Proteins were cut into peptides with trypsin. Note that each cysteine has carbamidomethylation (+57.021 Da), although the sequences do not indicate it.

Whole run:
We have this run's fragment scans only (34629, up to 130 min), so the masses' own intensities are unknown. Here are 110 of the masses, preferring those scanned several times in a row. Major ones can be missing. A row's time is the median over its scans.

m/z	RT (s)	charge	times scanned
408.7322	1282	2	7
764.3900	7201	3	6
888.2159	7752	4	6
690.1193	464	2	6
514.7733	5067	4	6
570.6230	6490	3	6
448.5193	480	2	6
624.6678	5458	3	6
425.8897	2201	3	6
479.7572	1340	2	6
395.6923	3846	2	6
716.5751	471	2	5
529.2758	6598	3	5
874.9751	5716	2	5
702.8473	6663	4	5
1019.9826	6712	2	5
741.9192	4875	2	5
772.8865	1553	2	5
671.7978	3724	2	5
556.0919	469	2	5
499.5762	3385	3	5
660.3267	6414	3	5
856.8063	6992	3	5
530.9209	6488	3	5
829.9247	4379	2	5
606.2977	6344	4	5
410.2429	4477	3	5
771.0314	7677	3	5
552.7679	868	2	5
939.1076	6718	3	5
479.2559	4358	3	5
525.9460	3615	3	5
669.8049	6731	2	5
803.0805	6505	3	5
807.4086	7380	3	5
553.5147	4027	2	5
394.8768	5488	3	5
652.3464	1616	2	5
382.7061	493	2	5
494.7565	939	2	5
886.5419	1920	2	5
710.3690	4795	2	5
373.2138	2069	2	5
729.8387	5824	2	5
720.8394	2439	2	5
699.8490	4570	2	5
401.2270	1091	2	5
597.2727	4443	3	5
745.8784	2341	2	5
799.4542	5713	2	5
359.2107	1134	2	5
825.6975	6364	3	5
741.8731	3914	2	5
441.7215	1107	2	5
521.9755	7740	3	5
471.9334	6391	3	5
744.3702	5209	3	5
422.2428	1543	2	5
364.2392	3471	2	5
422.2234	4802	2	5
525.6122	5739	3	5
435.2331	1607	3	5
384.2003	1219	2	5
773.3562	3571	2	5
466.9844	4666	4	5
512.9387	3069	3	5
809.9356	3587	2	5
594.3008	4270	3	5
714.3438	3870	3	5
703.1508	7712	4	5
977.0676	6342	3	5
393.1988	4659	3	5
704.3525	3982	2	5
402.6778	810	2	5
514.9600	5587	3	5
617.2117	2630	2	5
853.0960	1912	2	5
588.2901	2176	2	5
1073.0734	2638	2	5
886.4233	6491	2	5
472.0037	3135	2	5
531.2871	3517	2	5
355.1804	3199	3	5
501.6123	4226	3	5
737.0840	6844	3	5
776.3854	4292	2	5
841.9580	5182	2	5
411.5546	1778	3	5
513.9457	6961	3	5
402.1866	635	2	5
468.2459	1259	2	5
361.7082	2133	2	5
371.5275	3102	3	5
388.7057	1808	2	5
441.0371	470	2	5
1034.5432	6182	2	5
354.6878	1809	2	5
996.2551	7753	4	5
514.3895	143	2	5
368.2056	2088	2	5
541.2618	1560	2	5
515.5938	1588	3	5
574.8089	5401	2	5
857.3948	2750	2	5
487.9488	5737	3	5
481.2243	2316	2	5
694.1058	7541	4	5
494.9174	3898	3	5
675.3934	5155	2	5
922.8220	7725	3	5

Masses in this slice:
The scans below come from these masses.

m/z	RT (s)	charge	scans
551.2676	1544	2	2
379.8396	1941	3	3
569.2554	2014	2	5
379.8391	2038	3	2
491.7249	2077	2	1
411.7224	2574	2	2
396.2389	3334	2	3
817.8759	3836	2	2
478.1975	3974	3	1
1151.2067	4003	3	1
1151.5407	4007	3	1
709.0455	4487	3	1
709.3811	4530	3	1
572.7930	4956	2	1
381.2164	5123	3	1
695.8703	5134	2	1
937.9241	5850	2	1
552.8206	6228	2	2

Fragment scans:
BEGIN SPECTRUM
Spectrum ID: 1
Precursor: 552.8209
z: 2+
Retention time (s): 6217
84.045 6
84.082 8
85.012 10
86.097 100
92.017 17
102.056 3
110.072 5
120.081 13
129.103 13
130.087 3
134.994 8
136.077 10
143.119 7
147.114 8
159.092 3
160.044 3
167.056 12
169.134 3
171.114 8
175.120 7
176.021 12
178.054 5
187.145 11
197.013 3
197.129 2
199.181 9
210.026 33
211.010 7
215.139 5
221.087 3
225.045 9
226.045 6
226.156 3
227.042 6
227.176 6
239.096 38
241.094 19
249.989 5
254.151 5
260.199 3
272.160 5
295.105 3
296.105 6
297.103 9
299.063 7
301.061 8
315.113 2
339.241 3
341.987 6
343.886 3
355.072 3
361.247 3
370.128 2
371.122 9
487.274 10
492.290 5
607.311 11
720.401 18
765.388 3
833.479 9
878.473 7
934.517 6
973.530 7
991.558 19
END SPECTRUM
Hits:
1. IGTLLDMTLK [99%]
Ions assigned:
imm(K-NH3): 84.082
imm(L/I): 86.097
y1-H2O: 129.103
y1-NH3: 130.087
a2: 143.119
y1: 147.114
b2: 171.114
b3-H2O: 254.151
y2: 260.199
b3: 272.160
y3: 361.247
y9-H2O++: 487.274
y4: 492.290
y5: 607.311
y6: 720.401
y7: 833.479
y9-H2O: 973.530
y9: 991.558

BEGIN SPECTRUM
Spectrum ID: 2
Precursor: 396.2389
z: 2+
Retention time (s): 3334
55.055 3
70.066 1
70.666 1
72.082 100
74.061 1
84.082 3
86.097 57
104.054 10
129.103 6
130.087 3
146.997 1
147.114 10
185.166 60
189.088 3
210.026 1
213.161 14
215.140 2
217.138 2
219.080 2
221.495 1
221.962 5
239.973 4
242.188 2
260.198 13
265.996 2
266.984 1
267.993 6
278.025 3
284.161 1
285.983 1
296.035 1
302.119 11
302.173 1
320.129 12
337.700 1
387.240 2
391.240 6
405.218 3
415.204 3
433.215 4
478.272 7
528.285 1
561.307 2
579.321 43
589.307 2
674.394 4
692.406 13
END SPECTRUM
Hits:
1. VLTSMLK [99%]
Ions assigned:
imm(V): 72.082
imm(T): 74.061
imm(K-NH3): 84.082
imm(L/I): 86.097
imm(M): 104.054
y1-H2O: 129.103
y1-NH3: 130.087
y1: 147.114
a2: 185.166
internal TS: 189.088
b2: 213.161
internal LT: 215.140
internal SM: 219.080
y2-H2O: 242.188
y2: 260.198
internal LTS-H2O: 284.161
internal TSM-H2O: 302.119
internal LTS: 302.173
internal TSM: 320.129
y6-H2O++: 337.700
y3: 391.240
internal LTSM: 433.215
y4: 478.272
y5-H2O: 561.307
y5: 579.321
y6-H2O: 674.394
y6: 692.406

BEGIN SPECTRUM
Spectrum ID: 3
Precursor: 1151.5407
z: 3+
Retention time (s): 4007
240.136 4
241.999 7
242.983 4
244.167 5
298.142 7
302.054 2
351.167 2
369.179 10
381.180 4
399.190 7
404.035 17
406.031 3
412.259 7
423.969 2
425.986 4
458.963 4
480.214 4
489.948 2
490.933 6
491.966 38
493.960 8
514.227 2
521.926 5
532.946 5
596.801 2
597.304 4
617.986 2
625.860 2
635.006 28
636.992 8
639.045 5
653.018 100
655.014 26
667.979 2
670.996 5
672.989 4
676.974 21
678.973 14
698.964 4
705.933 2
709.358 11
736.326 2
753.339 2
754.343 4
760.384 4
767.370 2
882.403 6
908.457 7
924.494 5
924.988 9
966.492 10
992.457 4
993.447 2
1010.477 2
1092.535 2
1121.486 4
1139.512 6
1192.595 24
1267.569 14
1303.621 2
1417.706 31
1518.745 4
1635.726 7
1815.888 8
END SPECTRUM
Hits:
1. EPAAEQQQQEQPAAEPEATPQPEPQAEEPAPK isolated at M+2 [90%]
Ions assigned:
internal PAA: 240.136
y2: 244.167
b3: 298.142
b4-H2O: 351.167
b4: 369.179
internal PEAT: 399.190
y4: 412.259
b5-H2O: 480.214
internal EQQQ: 514.227
y11++: 596.801
y11++ iso1: 597.304
y13++: 709.358
b7-H2O: 736.326
b7: 754.343
b8: 882.403
y17++: 908.457
y9: 966.492
b9-H2O: 992.457
y21++: 1092.535
b10-H2O: 1121.486
b10: 1139.512
y11: 1192.595
b11: 1267.569
y12-NH3: 1303.621
y13: 1417.706
y14: 1518.745
b15: 1635.726
y17: 1815.888

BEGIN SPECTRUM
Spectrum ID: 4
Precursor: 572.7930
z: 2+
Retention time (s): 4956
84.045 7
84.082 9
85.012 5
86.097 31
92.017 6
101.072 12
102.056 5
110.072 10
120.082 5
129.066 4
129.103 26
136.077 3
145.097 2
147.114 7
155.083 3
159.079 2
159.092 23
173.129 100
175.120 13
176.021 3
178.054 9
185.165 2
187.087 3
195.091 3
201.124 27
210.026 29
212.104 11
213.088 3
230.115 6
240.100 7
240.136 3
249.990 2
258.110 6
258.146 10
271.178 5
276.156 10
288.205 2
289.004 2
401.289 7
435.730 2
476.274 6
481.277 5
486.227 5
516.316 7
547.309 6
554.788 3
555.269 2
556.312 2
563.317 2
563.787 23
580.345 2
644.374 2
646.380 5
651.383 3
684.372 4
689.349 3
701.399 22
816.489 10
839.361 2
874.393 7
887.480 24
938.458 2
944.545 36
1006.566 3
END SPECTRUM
Hits:
1. QEWGQDLIR [99%]
Ions assigned:
imm(E-H2O): 84.045
imm(L/I): 86.097
a1: 101.072
imm(E): 102.056
imm(W): 159.092
y1: 175.120
a2: 230.115
b2-H2O: 240.100
b2: 258.110
y2-NH3: 271.178
y2: 288.205
y3: 401.289
y7-NH3++: 435.730
y4: 516.316
p-H2O++: 563.787
y5: 644.374
y6-NH3: 684.372
y6: 701.399
y7: 887.480
Probably co-isolated: TVGAGIVASIKE [z=2] - b2 201.124, b3 258.146, y2 276.156, y4 476.274, y5 547.309, y6 646.380, y8 816.489, y10 944.545

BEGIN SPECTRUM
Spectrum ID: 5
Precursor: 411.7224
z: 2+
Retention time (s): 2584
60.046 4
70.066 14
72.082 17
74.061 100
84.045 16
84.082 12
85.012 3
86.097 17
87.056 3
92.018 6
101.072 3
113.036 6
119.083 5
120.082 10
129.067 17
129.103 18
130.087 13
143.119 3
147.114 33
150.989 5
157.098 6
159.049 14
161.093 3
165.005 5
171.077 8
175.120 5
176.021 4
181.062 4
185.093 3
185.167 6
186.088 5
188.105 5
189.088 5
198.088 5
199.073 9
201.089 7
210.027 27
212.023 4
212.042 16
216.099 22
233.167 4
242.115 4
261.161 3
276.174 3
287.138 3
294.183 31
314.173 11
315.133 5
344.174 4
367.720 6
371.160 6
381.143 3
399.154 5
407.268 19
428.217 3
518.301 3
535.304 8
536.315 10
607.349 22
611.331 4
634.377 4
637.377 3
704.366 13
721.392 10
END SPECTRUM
Hits:
1. TNAELFK [99%]
Ions assigned:
a1: 74.061
imm(E-H2O): 84.045
imm(K-NH3): 84.082
imm(L/I): 86.097
imm(N): 87.056
imm(F): 120.082
y1-H2O: 129.103
y1-NH3: 130.087
y1: 147.114
internal NA: 186.088
a2: 188.105
b2-H2O: 198.088
b2-NH3: 199.073
internal AE: 201.089
b2: 216.099
internal LF-CO: 233.167
internal LF: 261.161
y2-H2O: 276.174
b3: 287.138
y2: 294.183
internal AEL: 314.173
internal NAE: 315.133
b4-NH3: 399.154
y3: 407.268
internal NAEL: 428.217
y4-H2O: 518.301
y4: 536.315
y5: 607.349
y6-NH3: 704.366
y6: 721.392

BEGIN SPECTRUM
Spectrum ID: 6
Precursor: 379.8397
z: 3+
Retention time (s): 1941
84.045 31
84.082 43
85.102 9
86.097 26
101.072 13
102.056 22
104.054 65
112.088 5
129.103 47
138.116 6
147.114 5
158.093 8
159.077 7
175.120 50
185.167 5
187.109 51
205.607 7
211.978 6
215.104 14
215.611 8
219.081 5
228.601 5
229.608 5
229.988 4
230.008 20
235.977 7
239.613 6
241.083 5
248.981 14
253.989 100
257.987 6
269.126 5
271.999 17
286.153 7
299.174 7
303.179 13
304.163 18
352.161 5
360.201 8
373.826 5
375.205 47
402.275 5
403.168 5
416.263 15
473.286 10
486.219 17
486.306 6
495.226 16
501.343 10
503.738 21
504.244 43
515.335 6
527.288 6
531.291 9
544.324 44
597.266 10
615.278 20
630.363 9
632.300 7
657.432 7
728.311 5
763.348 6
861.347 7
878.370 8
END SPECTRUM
Hits:
1. MKDMQEAER [99%]
Ions assigned:
imm(E-H2O): 84.045
imm(K-NH3): 84.082
imm(Q): 101.072
imm(E): 102.056
imm(M): 104.054
imm(R-NH3): 112.088
y1-NH3: 158.093
y1: 175.120
y2-H2O: 286.153
y2: 304.163
y3: 375.205
y8-NH3++: 495.226
y8++: 503.738
y4: 504.244
y5-NH3: 615.278
y5: 632.300
y6: 763.348
y7-NH3: 861.347
y7: 878.370

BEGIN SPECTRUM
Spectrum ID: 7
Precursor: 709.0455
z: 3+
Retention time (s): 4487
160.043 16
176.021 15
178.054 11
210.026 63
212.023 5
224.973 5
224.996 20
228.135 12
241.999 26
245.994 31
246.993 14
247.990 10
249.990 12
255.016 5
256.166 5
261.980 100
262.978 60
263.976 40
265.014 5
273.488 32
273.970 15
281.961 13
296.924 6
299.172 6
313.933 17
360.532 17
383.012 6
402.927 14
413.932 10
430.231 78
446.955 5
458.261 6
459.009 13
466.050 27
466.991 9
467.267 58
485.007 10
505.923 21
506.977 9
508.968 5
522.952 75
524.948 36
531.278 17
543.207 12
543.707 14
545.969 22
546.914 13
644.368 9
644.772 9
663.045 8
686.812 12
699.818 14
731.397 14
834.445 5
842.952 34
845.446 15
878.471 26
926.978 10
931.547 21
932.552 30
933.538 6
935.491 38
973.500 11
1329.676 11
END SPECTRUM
Hits:
1. AAINAGGLKEVQQNSLTPGEK [99%]
Ions assigned:
internal GGL: 228.135
b3: 256.166
internal AIN: 299.172
y4: 430.231
y5: 531.278
y6: 644.368
y7: 731.397
y16-NH3++: 834.445
y16++: 842.952
y8: 845.446
y17++: 878.471
y18-NH3++: 926.978
y18++: 935.491
y9: 973.500
y12: 1329.676

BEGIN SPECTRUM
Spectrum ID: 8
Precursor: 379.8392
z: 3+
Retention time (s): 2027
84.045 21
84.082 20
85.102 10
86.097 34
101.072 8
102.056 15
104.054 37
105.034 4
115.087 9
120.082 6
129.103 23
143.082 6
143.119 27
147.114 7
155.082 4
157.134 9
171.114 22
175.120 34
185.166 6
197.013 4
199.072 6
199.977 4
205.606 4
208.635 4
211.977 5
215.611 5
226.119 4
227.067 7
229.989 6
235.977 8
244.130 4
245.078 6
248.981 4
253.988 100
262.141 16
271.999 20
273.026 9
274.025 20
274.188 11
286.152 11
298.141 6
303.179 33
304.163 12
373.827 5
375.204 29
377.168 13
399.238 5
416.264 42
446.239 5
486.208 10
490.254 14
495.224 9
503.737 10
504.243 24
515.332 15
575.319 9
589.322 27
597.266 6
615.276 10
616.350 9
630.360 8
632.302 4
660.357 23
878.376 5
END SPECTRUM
Same precursor as scan 6. Shared peaks include scan 6's y1, y2, y3, y4, y5, y7 and y8++.
Hits:
1. MKDMQEAER [99%]
Ions assigned:
imm(E-H2O): 84.045
imm(K-NH3): 84.082
imm(Q): 101.072
imm(E): 102.056
imm(M): 104.054
y1: 175.120
y2-H2O: 286.152
y2: 304.163
y3: 375.204
y8-NH3++: 495.224
y8++: 503.737
y4: 504.243
y5-NH3: 615.276
y5: 632.302
y7: 878.376

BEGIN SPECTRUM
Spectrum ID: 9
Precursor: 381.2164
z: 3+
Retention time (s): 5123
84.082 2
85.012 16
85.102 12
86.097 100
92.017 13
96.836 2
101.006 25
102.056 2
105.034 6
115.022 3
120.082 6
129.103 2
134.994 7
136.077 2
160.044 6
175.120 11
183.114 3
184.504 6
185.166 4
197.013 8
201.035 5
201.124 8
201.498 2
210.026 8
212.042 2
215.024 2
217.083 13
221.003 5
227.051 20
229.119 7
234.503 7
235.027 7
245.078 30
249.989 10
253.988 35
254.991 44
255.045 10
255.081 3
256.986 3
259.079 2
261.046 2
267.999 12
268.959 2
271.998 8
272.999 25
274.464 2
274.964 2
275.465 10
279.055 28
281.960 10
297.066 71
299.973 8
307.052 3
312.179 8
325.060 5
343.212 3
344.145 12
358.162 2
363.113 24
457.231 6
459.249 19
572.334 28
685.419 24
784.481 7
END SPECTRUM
Hits:
1. IDEVILFHR [90%]
Ions assigned:
imm(L/I): 86.097
imm(E): 102.056
imm(F): 120.082
y1: 175.120
a2: 201.124
b2: 229.119
y2: 312.179
y5++: 343.212
internal DEV: 344.145
b3: 358.162
b4: 457.231
y3: 459.249
y4: 572.334
y5: 685.419
y6: 784.481

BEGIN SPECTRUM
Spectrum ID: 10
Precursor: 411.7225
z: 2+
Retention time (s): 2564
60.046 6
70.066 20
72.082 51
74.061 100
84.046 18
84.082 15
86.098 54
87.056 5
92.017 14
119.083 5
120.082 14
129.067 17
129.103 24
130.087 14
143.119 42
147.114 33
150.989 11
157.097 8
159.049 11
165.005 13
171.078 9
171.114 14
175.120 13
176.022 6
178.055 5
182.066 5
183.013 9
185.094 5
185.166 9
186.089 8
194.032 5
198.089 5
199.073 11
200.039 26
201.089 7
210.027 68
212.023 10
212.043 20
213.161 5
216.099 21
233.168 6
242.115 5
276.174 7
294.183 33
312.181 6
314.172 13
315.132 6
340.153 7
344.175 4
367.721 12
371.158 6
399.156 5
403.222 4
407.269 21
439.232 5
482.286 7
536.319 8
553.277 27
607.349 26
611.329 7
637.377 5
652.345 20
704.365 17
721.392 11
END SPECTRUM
Same precursor as scan 5 and at about the same time. Shared peaks include that scan's b2, y1, y2, y3, y5 and y6.
Hits:
1. TNAELFK [98%]
Ions assigned:
a1: 74.061
imm(E-H2O): 84.046
imm(K-NH3): 84.082
imm(L/I): 86.098
imm(N): 87.056
imm(F): 120.082
y1-H2O: 129.103
y1-NH3: 130.087
y1: 147.114
b2-H2O: 198.089
b2-NH3: 199.073
b2: 216.099
y2-H2O: 276.174
y2: 294.183
internal AEL: 314.172
internal NAE: 315.132
b4-NH3: 399.156
y3: 407.269
y5: 607.349
y6-NH3: 704.365
y6: 721.392

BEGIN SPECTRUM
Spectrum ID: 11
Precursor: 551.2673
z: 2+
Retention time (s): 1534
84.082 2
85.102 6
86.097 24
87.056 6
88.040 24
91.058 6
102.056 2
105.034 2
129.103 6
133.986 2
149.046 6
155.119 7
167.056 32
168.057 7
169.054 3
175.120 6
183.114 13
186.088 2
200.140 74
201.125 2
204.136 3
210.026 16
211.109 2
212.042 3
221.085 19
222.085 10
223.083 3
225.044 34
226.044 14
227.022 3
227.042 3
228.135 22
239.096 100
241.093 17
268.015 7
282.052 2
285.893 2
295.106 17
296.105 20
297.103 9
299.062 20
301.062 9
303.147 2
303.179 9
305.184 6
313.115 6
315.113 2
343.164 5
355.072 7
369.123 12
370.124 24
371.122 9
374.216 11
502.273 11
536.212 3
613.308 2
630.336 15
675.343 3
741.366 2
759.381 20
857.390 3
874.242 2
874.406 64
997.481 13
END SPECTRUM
Hits:
1. NLDEQQAGAR [99%]
Ions assigned:
imm(L/I): 86.097
a1: 87.056
imm(D): 88.040
imm(E): 102.056
y1: 175.120
a2: 200.140
b2-NH3: 211.109
b2: 228.135
y3: 303.179
b3: 343.164
y4: 374.216
y5: 502.273
y6-NH3: 613.308
y6: 630.336
y7-H2O: 741.366
y7: 759.381
y8: 874.406

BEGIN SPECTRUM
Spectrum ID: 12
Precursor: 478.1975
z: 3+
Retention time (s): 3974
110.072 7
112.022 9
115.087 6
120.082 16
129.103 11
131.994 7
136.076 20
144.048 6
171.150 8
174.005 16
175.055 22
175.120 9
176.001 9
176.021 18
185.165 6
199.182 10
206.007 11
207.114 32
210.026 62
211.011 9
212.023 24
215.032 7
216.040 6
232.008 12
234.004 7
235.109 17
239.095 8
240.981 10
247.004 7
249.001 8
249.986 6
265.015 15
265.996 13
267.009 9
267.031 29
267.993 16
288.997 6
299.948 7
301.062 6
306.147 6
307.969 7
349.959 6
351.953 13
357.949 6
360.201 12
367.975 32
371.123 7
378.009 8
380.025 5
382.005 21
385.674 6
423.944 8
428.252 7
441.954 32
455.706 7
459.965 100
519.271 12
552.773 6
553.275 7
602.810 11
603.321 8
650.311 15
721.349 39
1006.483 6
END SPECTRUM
Hits: not identified

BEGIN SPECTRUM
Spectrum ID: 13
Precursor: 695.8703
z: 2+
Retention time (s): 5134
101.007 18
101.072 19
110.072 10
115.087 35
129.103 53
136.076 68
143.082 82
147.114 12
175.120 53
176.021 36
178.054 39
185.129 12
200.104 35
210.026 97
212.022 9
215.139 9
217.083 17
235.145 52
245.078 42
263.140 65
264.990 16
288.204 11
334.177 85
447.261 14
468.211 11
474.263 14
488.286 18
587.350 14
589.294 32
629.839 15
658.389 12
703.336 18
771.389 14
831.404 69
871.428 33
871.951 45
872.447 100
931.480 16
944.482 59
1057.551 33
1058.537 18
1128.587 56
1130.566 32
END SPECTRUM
Hits:
1. VYALLQNDGELR [75%]
2. VYALLQNDADLR [25%]
More than one sequence is compatible with the scan.
Ions assigned, assuming the first:
imm(Q): 101.072
imm(Y): 136.076
y1: 175.120
internal AL: 185.129
a2: 235.145
b2: 263.140
y2: 288.204
b3: 334.177
b4: 447.261
y4: 474.263
y5: 589.294
y6: 703.336
y7: 831.404
y8: 944.482
y9: 1057.551
y10: 1128.587

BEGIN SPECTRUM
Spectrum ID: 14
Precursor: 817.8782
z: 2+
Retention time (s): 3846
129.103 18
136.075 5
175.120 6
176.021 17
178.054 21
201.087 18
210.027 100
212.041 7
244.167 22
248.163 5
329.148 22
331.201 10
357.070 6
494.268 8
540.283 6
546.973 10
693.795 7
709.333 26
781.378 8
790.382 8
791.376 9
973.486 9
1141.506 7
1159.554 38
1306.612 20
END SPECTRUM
Hits:
1. AEQFGENDHIYSPK [99%]
Ions assigned:
y1-H2O: 129.103
imm(Y): 136.075
b2: 201.087
y2: 244.167
b3: 329.148
y3: 331.201
y4: 494.268
y12-NH3++: 709.333
y8: 973.486
b10: 1141.506
y10: 1159.554
y11: 1306.612

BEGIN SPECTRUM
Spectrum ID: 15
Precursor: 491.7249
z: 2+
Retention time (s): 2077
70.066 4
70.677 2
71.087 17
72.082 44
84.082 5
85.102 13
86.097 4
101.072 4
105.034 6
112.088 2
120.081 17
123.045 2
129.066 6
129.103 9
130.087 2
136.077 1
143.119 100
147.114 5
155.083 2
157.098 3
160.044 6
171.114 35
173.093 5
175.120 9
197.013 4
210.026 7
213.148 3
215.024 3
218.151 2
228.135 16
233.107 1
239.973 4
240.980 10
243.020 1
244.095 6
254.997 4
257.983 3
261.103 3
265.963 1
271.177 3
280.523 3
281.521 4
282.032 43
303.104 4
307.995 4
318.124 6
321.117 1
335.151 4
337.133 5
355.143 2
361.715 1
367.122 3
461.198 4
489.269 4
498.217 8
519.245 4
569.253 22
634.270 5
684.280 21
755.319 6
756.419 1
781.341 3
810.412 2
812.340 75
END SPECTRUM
Hits:
1. AVGADAYCR [99%]
Ions assigned:
imm(V): 72.082
internal GA-CO: 101.072
imm(R-NH3): 112.088
internal GA: 129.066
internal VG-CO: 129.103
imm(Y): 136.077
a2: 143.119
internal VG: 157.098
b2: 171.114
y1: 175.120
b3: 228.135
internal GAD: 244.095
y2-NH3: 318.124
y2: 335.151
y3: 498.217
y4: 569.253
y5: 684.280
y6: 755.319
y7: 812.340

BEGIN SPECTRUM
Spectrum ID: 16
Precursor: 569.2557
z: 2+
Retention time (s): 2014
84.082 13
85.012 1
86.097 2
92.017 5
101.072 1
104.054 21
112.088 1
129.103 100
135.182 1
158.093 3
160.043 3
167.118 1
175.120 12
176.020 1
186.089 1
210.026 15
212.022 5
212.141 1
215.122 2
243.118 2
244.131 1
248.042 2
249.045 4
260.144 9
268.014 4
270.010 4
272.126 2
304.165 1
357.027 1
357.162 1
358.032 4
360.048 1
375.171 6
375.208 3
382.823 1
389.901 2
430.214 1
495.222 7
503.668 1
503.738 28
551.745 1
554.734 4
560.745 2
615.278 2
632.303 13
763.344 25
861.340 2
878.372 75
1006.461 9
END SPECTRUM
Same neutral mass as scan 6, in a different charge state. Shared peaks include that scan's y1, y2, y5, y6, y7 and y8++.
Hits:
1. MKDMQEAER [99%]
Ions assigned:
imm(K-NH3): 84.082
imm(Q): 101.072
imm(M): 104.054
imm(R-NH3): 112.088
y1-NH3: 158.093
y1: 175.120
b2-NH3: 243.118
internal KD: 244.131
b2: 260.144
y2: 304.165
b3-H2O: 357.162
b3: 375.171
y8-NH3++: 495.222
y8++: 503.738
p-NH3++: 560.745
y5-NH3: 615.278
y5: 632.303
y6: 763.344
y7-NH3: 861.340
y7: 878.372
y8: 1006.461

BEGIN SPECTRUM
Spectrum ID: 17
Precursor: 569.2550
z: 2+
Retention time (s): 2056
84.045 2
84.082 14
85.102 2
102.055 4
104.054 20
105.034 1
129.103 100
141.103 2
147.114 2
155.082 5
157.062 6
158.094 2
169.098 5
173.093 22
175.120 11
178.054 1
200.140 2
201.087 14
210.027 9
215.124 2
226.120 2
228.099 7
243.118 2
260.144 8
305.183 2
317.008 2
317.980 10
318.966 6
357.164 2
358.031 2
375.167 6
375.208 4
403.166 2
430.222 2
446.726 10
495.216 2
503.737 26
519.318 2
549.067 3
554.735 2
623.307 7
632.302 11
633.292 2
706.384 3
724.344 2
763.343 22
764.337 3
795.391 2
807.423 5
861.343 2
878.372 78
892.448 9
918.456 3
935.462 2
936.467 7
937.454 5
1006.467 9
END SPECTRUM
Same neutral mass as scan 8, at another charge and at about the same time. Shared peaks include that scan's y1, y5, y7 and y8++.
Hits:
1. MKDMQEAER [99%]
Ions assigned:
imm(E-H2O): 84.045
imm(K-NH3): 84.082
imm(E): 102.055
imm(M): 104.054
y1-NH3: 158.094
internal EA-CO: 173.093
y1: 175.120
internal EA: 201.087
b2-NH3: 243.118
b2: 260.144
b3-H2O: 357.164
b3: 375.167
y8++: 503.737
y5: 632.302
y6: 763.343
y7-NH3: 861.343
y7: 878.372
y8: 1006.467

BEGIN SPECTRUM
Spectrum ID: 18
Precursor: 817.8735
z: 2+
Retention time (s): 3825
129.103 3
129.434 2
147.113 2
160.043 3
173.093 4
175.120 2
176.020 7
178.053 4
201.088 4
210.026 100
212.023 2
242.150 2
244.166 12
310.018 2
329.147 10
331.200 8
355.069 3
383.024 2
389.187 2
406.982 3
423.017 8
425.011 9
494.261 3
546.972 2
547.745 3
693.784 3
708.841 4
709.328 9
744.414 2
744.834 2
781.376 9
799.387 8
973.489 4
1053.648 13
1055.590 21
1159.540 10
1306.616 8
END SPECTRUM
Same precursor as scan 14 and at about the same time. Recurring here: that scan's b2, b3, y2, y3, y4, y8, y10 and y11.
Hits:
1. AEQFGENDHIYSPK [99%]
Ions assigned:
y1-H2O: 129.103
y1: 147.113
a2: 173.093
b2: 201.088
y2: 244.166
b3: 329.147
y3: 331.200
y4: 494.261
y12-H2O++: 708.841
y12-NH3++: 709.328
y6: 744.414
b13++: 744.834
y8: 973.489
y10: 1159.540
y11: 1306.616

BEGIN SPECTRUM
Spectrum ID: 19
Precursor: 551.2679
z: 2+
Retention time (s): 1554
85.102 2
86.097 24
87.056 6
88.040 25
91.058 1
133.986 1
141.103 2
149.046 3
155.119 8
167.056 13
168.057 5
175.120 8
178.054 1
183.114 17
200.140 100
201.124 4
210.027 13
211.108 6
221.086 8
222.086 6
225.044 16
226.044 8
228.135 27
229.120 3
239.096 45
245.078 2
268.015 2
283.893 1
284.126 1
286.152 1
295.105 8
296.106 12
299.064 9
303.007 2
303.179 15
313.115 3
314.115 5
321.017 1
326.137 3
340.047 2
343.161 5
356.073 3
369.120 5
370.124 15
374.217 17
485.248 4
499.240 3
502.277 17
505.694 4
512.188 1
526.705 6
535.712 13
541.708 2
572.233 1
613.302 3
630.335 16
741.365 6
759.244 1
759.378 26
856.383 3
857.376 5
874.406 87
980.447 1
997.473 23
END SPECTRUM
The same precursor as scan 11 and at about the same time. Recurring here: that scan's b3, y1, y3, y4, y5, y6, y7 and y8.
Hits:
1. NLDEQQAGAR [99%]
Ions assigned:
imm(L/I): 86.097
a1: 87.056
imm(D): 88.040
y1: 175.120
a2: 200.140
internal LD-CO: 201.124
b2-NH3: 211.108
b2: 228.135
internal LD: 229.120
internal DE: 245.078
y3-NH3: 286.152
y3: 303.179
b3-NH3: 326.137
b3: 343.161
y4: 374.217
y5-NH3: 485.248
y5: 502.277
y6-NH3: 613.302
y6: 630.335
y7-H2O: 741.365
y7: 759.378
b8: 856.383
y8-NH3: 857.376
y8: 874.406

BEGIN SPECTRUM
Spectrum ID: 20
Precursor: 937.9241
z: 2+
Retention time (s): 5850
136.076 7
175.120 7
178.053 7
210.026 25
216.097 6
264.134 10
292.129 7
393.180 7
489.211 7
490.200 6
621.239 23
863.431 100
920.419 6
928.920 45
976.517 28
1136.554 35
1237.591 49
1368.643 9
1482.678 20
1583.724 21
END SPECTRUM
Hits:
1. QYTNMTCLPSEFVER [99%]
Ions assigned:
imm(Y): 136.076
y1: 175.120
internal TN: 216.097
a2: 264.134
b2: 292.129
b3: 393.180
b4-H2O: 489.211
b4-NH3: 490.200
b5-NH3: 621.239
y7: 863.431
p-H2O++: 928.920
y8: 976.517
y9: 1136.554
y10: 1237.591
y11: 1368.643
y12: 1482.678
y13: 1583.724

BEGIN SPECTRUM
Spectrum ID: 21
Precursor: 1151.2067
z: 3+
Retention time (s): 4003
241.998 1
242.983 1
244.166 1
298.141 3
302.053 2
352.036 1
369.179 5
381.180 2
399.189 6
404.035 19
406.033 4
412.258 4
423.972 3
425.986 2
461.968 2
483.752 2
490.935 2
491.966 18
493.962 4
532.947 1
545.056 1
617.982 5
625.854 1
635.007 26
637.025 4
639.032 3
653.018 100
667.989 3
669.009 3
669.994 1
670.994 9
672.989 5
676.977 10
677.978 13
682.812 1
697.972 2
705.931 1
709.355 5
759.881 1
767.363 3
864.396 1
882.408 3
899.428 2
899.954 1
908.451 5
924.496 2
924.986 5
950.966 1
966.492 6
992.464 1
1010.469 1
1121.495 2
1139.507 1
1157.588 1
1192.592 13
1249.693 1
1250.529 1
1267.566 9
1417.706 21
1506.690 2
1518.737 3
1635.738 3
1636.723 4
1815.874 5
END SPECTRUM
Hits:
1. EPAAEQQQQEQPAAEPEATPQPEPQAEEPAPK isolated at M+1 [90%]
Ions assigned:
y2: 244.166
b3: 298.141
b4: 369.179
internal PEAT: 399.189
y4: 412.258
y9++: 483.752
y13++: 709.355
y14++: 759.881
b8-H2O: 864.396
b8: 882.408
y17++: 908.451
y9: 966.492
b9-H2O: 992.464
b9: 1010.469
b10-H2O: 1121.495
b10: 1139.507
y11: 1192.592
b11-NH3: 1250.529
b11: 1267.566
y13: 1417.706
b14: 1506.690
y14: 1518.737
b15: 1635.738
y17: 1815.874

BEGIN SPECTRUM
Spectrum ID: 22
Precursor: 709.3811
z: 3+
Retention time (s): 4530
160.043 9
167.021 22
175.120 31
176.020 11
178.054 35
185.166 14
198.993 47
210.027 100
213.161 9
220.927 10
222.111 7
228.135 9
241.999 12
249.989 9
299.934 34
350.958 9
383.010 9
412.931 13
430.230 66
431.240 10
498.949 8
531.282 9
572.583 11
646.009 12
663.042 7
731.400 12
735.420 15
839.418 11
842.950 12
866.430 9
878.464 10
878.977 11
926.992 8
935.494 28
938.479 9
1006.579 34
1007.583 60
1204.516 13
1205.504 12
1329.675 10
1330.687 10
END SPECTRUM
Hits:
1. AAINAGGLKEVQQNSLTPGEK isolated at M+1 [90%]
Ions assigned:
internal GGL: 228.135
y4: 430.230
y5: 531.282
y7: 731.400
y16++: 842.950
y17++: 878.464
y18++: 935.494
b11-H2O: 1006.579
b11-H2O iso1: 1007.583
y12: 1329.675
y12 iso1: 1330.687

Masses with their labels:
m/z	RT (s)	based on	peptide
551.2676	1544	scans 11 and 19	NLDEQQAGAR
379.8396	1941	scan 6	MKDMQEAER
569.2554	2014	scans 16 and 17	MKDMQEAER
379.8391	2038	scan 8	MKDMQEAER
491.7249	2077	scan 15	AVGADAYCR
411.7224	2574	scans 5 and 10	TNAELFK
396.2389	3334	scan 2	VLTSMLK
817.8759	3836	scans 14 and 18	AEQFGENDHIYSPK
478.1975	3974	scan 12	unassigned
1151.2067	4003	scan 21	EPAAEQQQQEQPAAEPEATPQPEPQAEEPAPK isolated at M+1
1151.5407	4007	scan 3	EPAAEQQQQEQPAAEPEATPQPEPQAEEPAPK isolated at M+2
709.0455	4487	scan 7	AAINAGGLKEVQQNSLTPGEK
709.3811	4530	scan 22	AAINAGGLKEVQQNSLTPGEK isolated at M+1
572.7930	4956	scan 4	QEWGQDLIR
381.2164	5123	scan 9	IDEVILFHR
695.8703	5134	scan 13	VYALLQNDGELR (uncertain)
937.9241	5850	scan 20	QYTNMTCLPSEFVER
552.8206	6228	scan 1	IGTLLDMTLK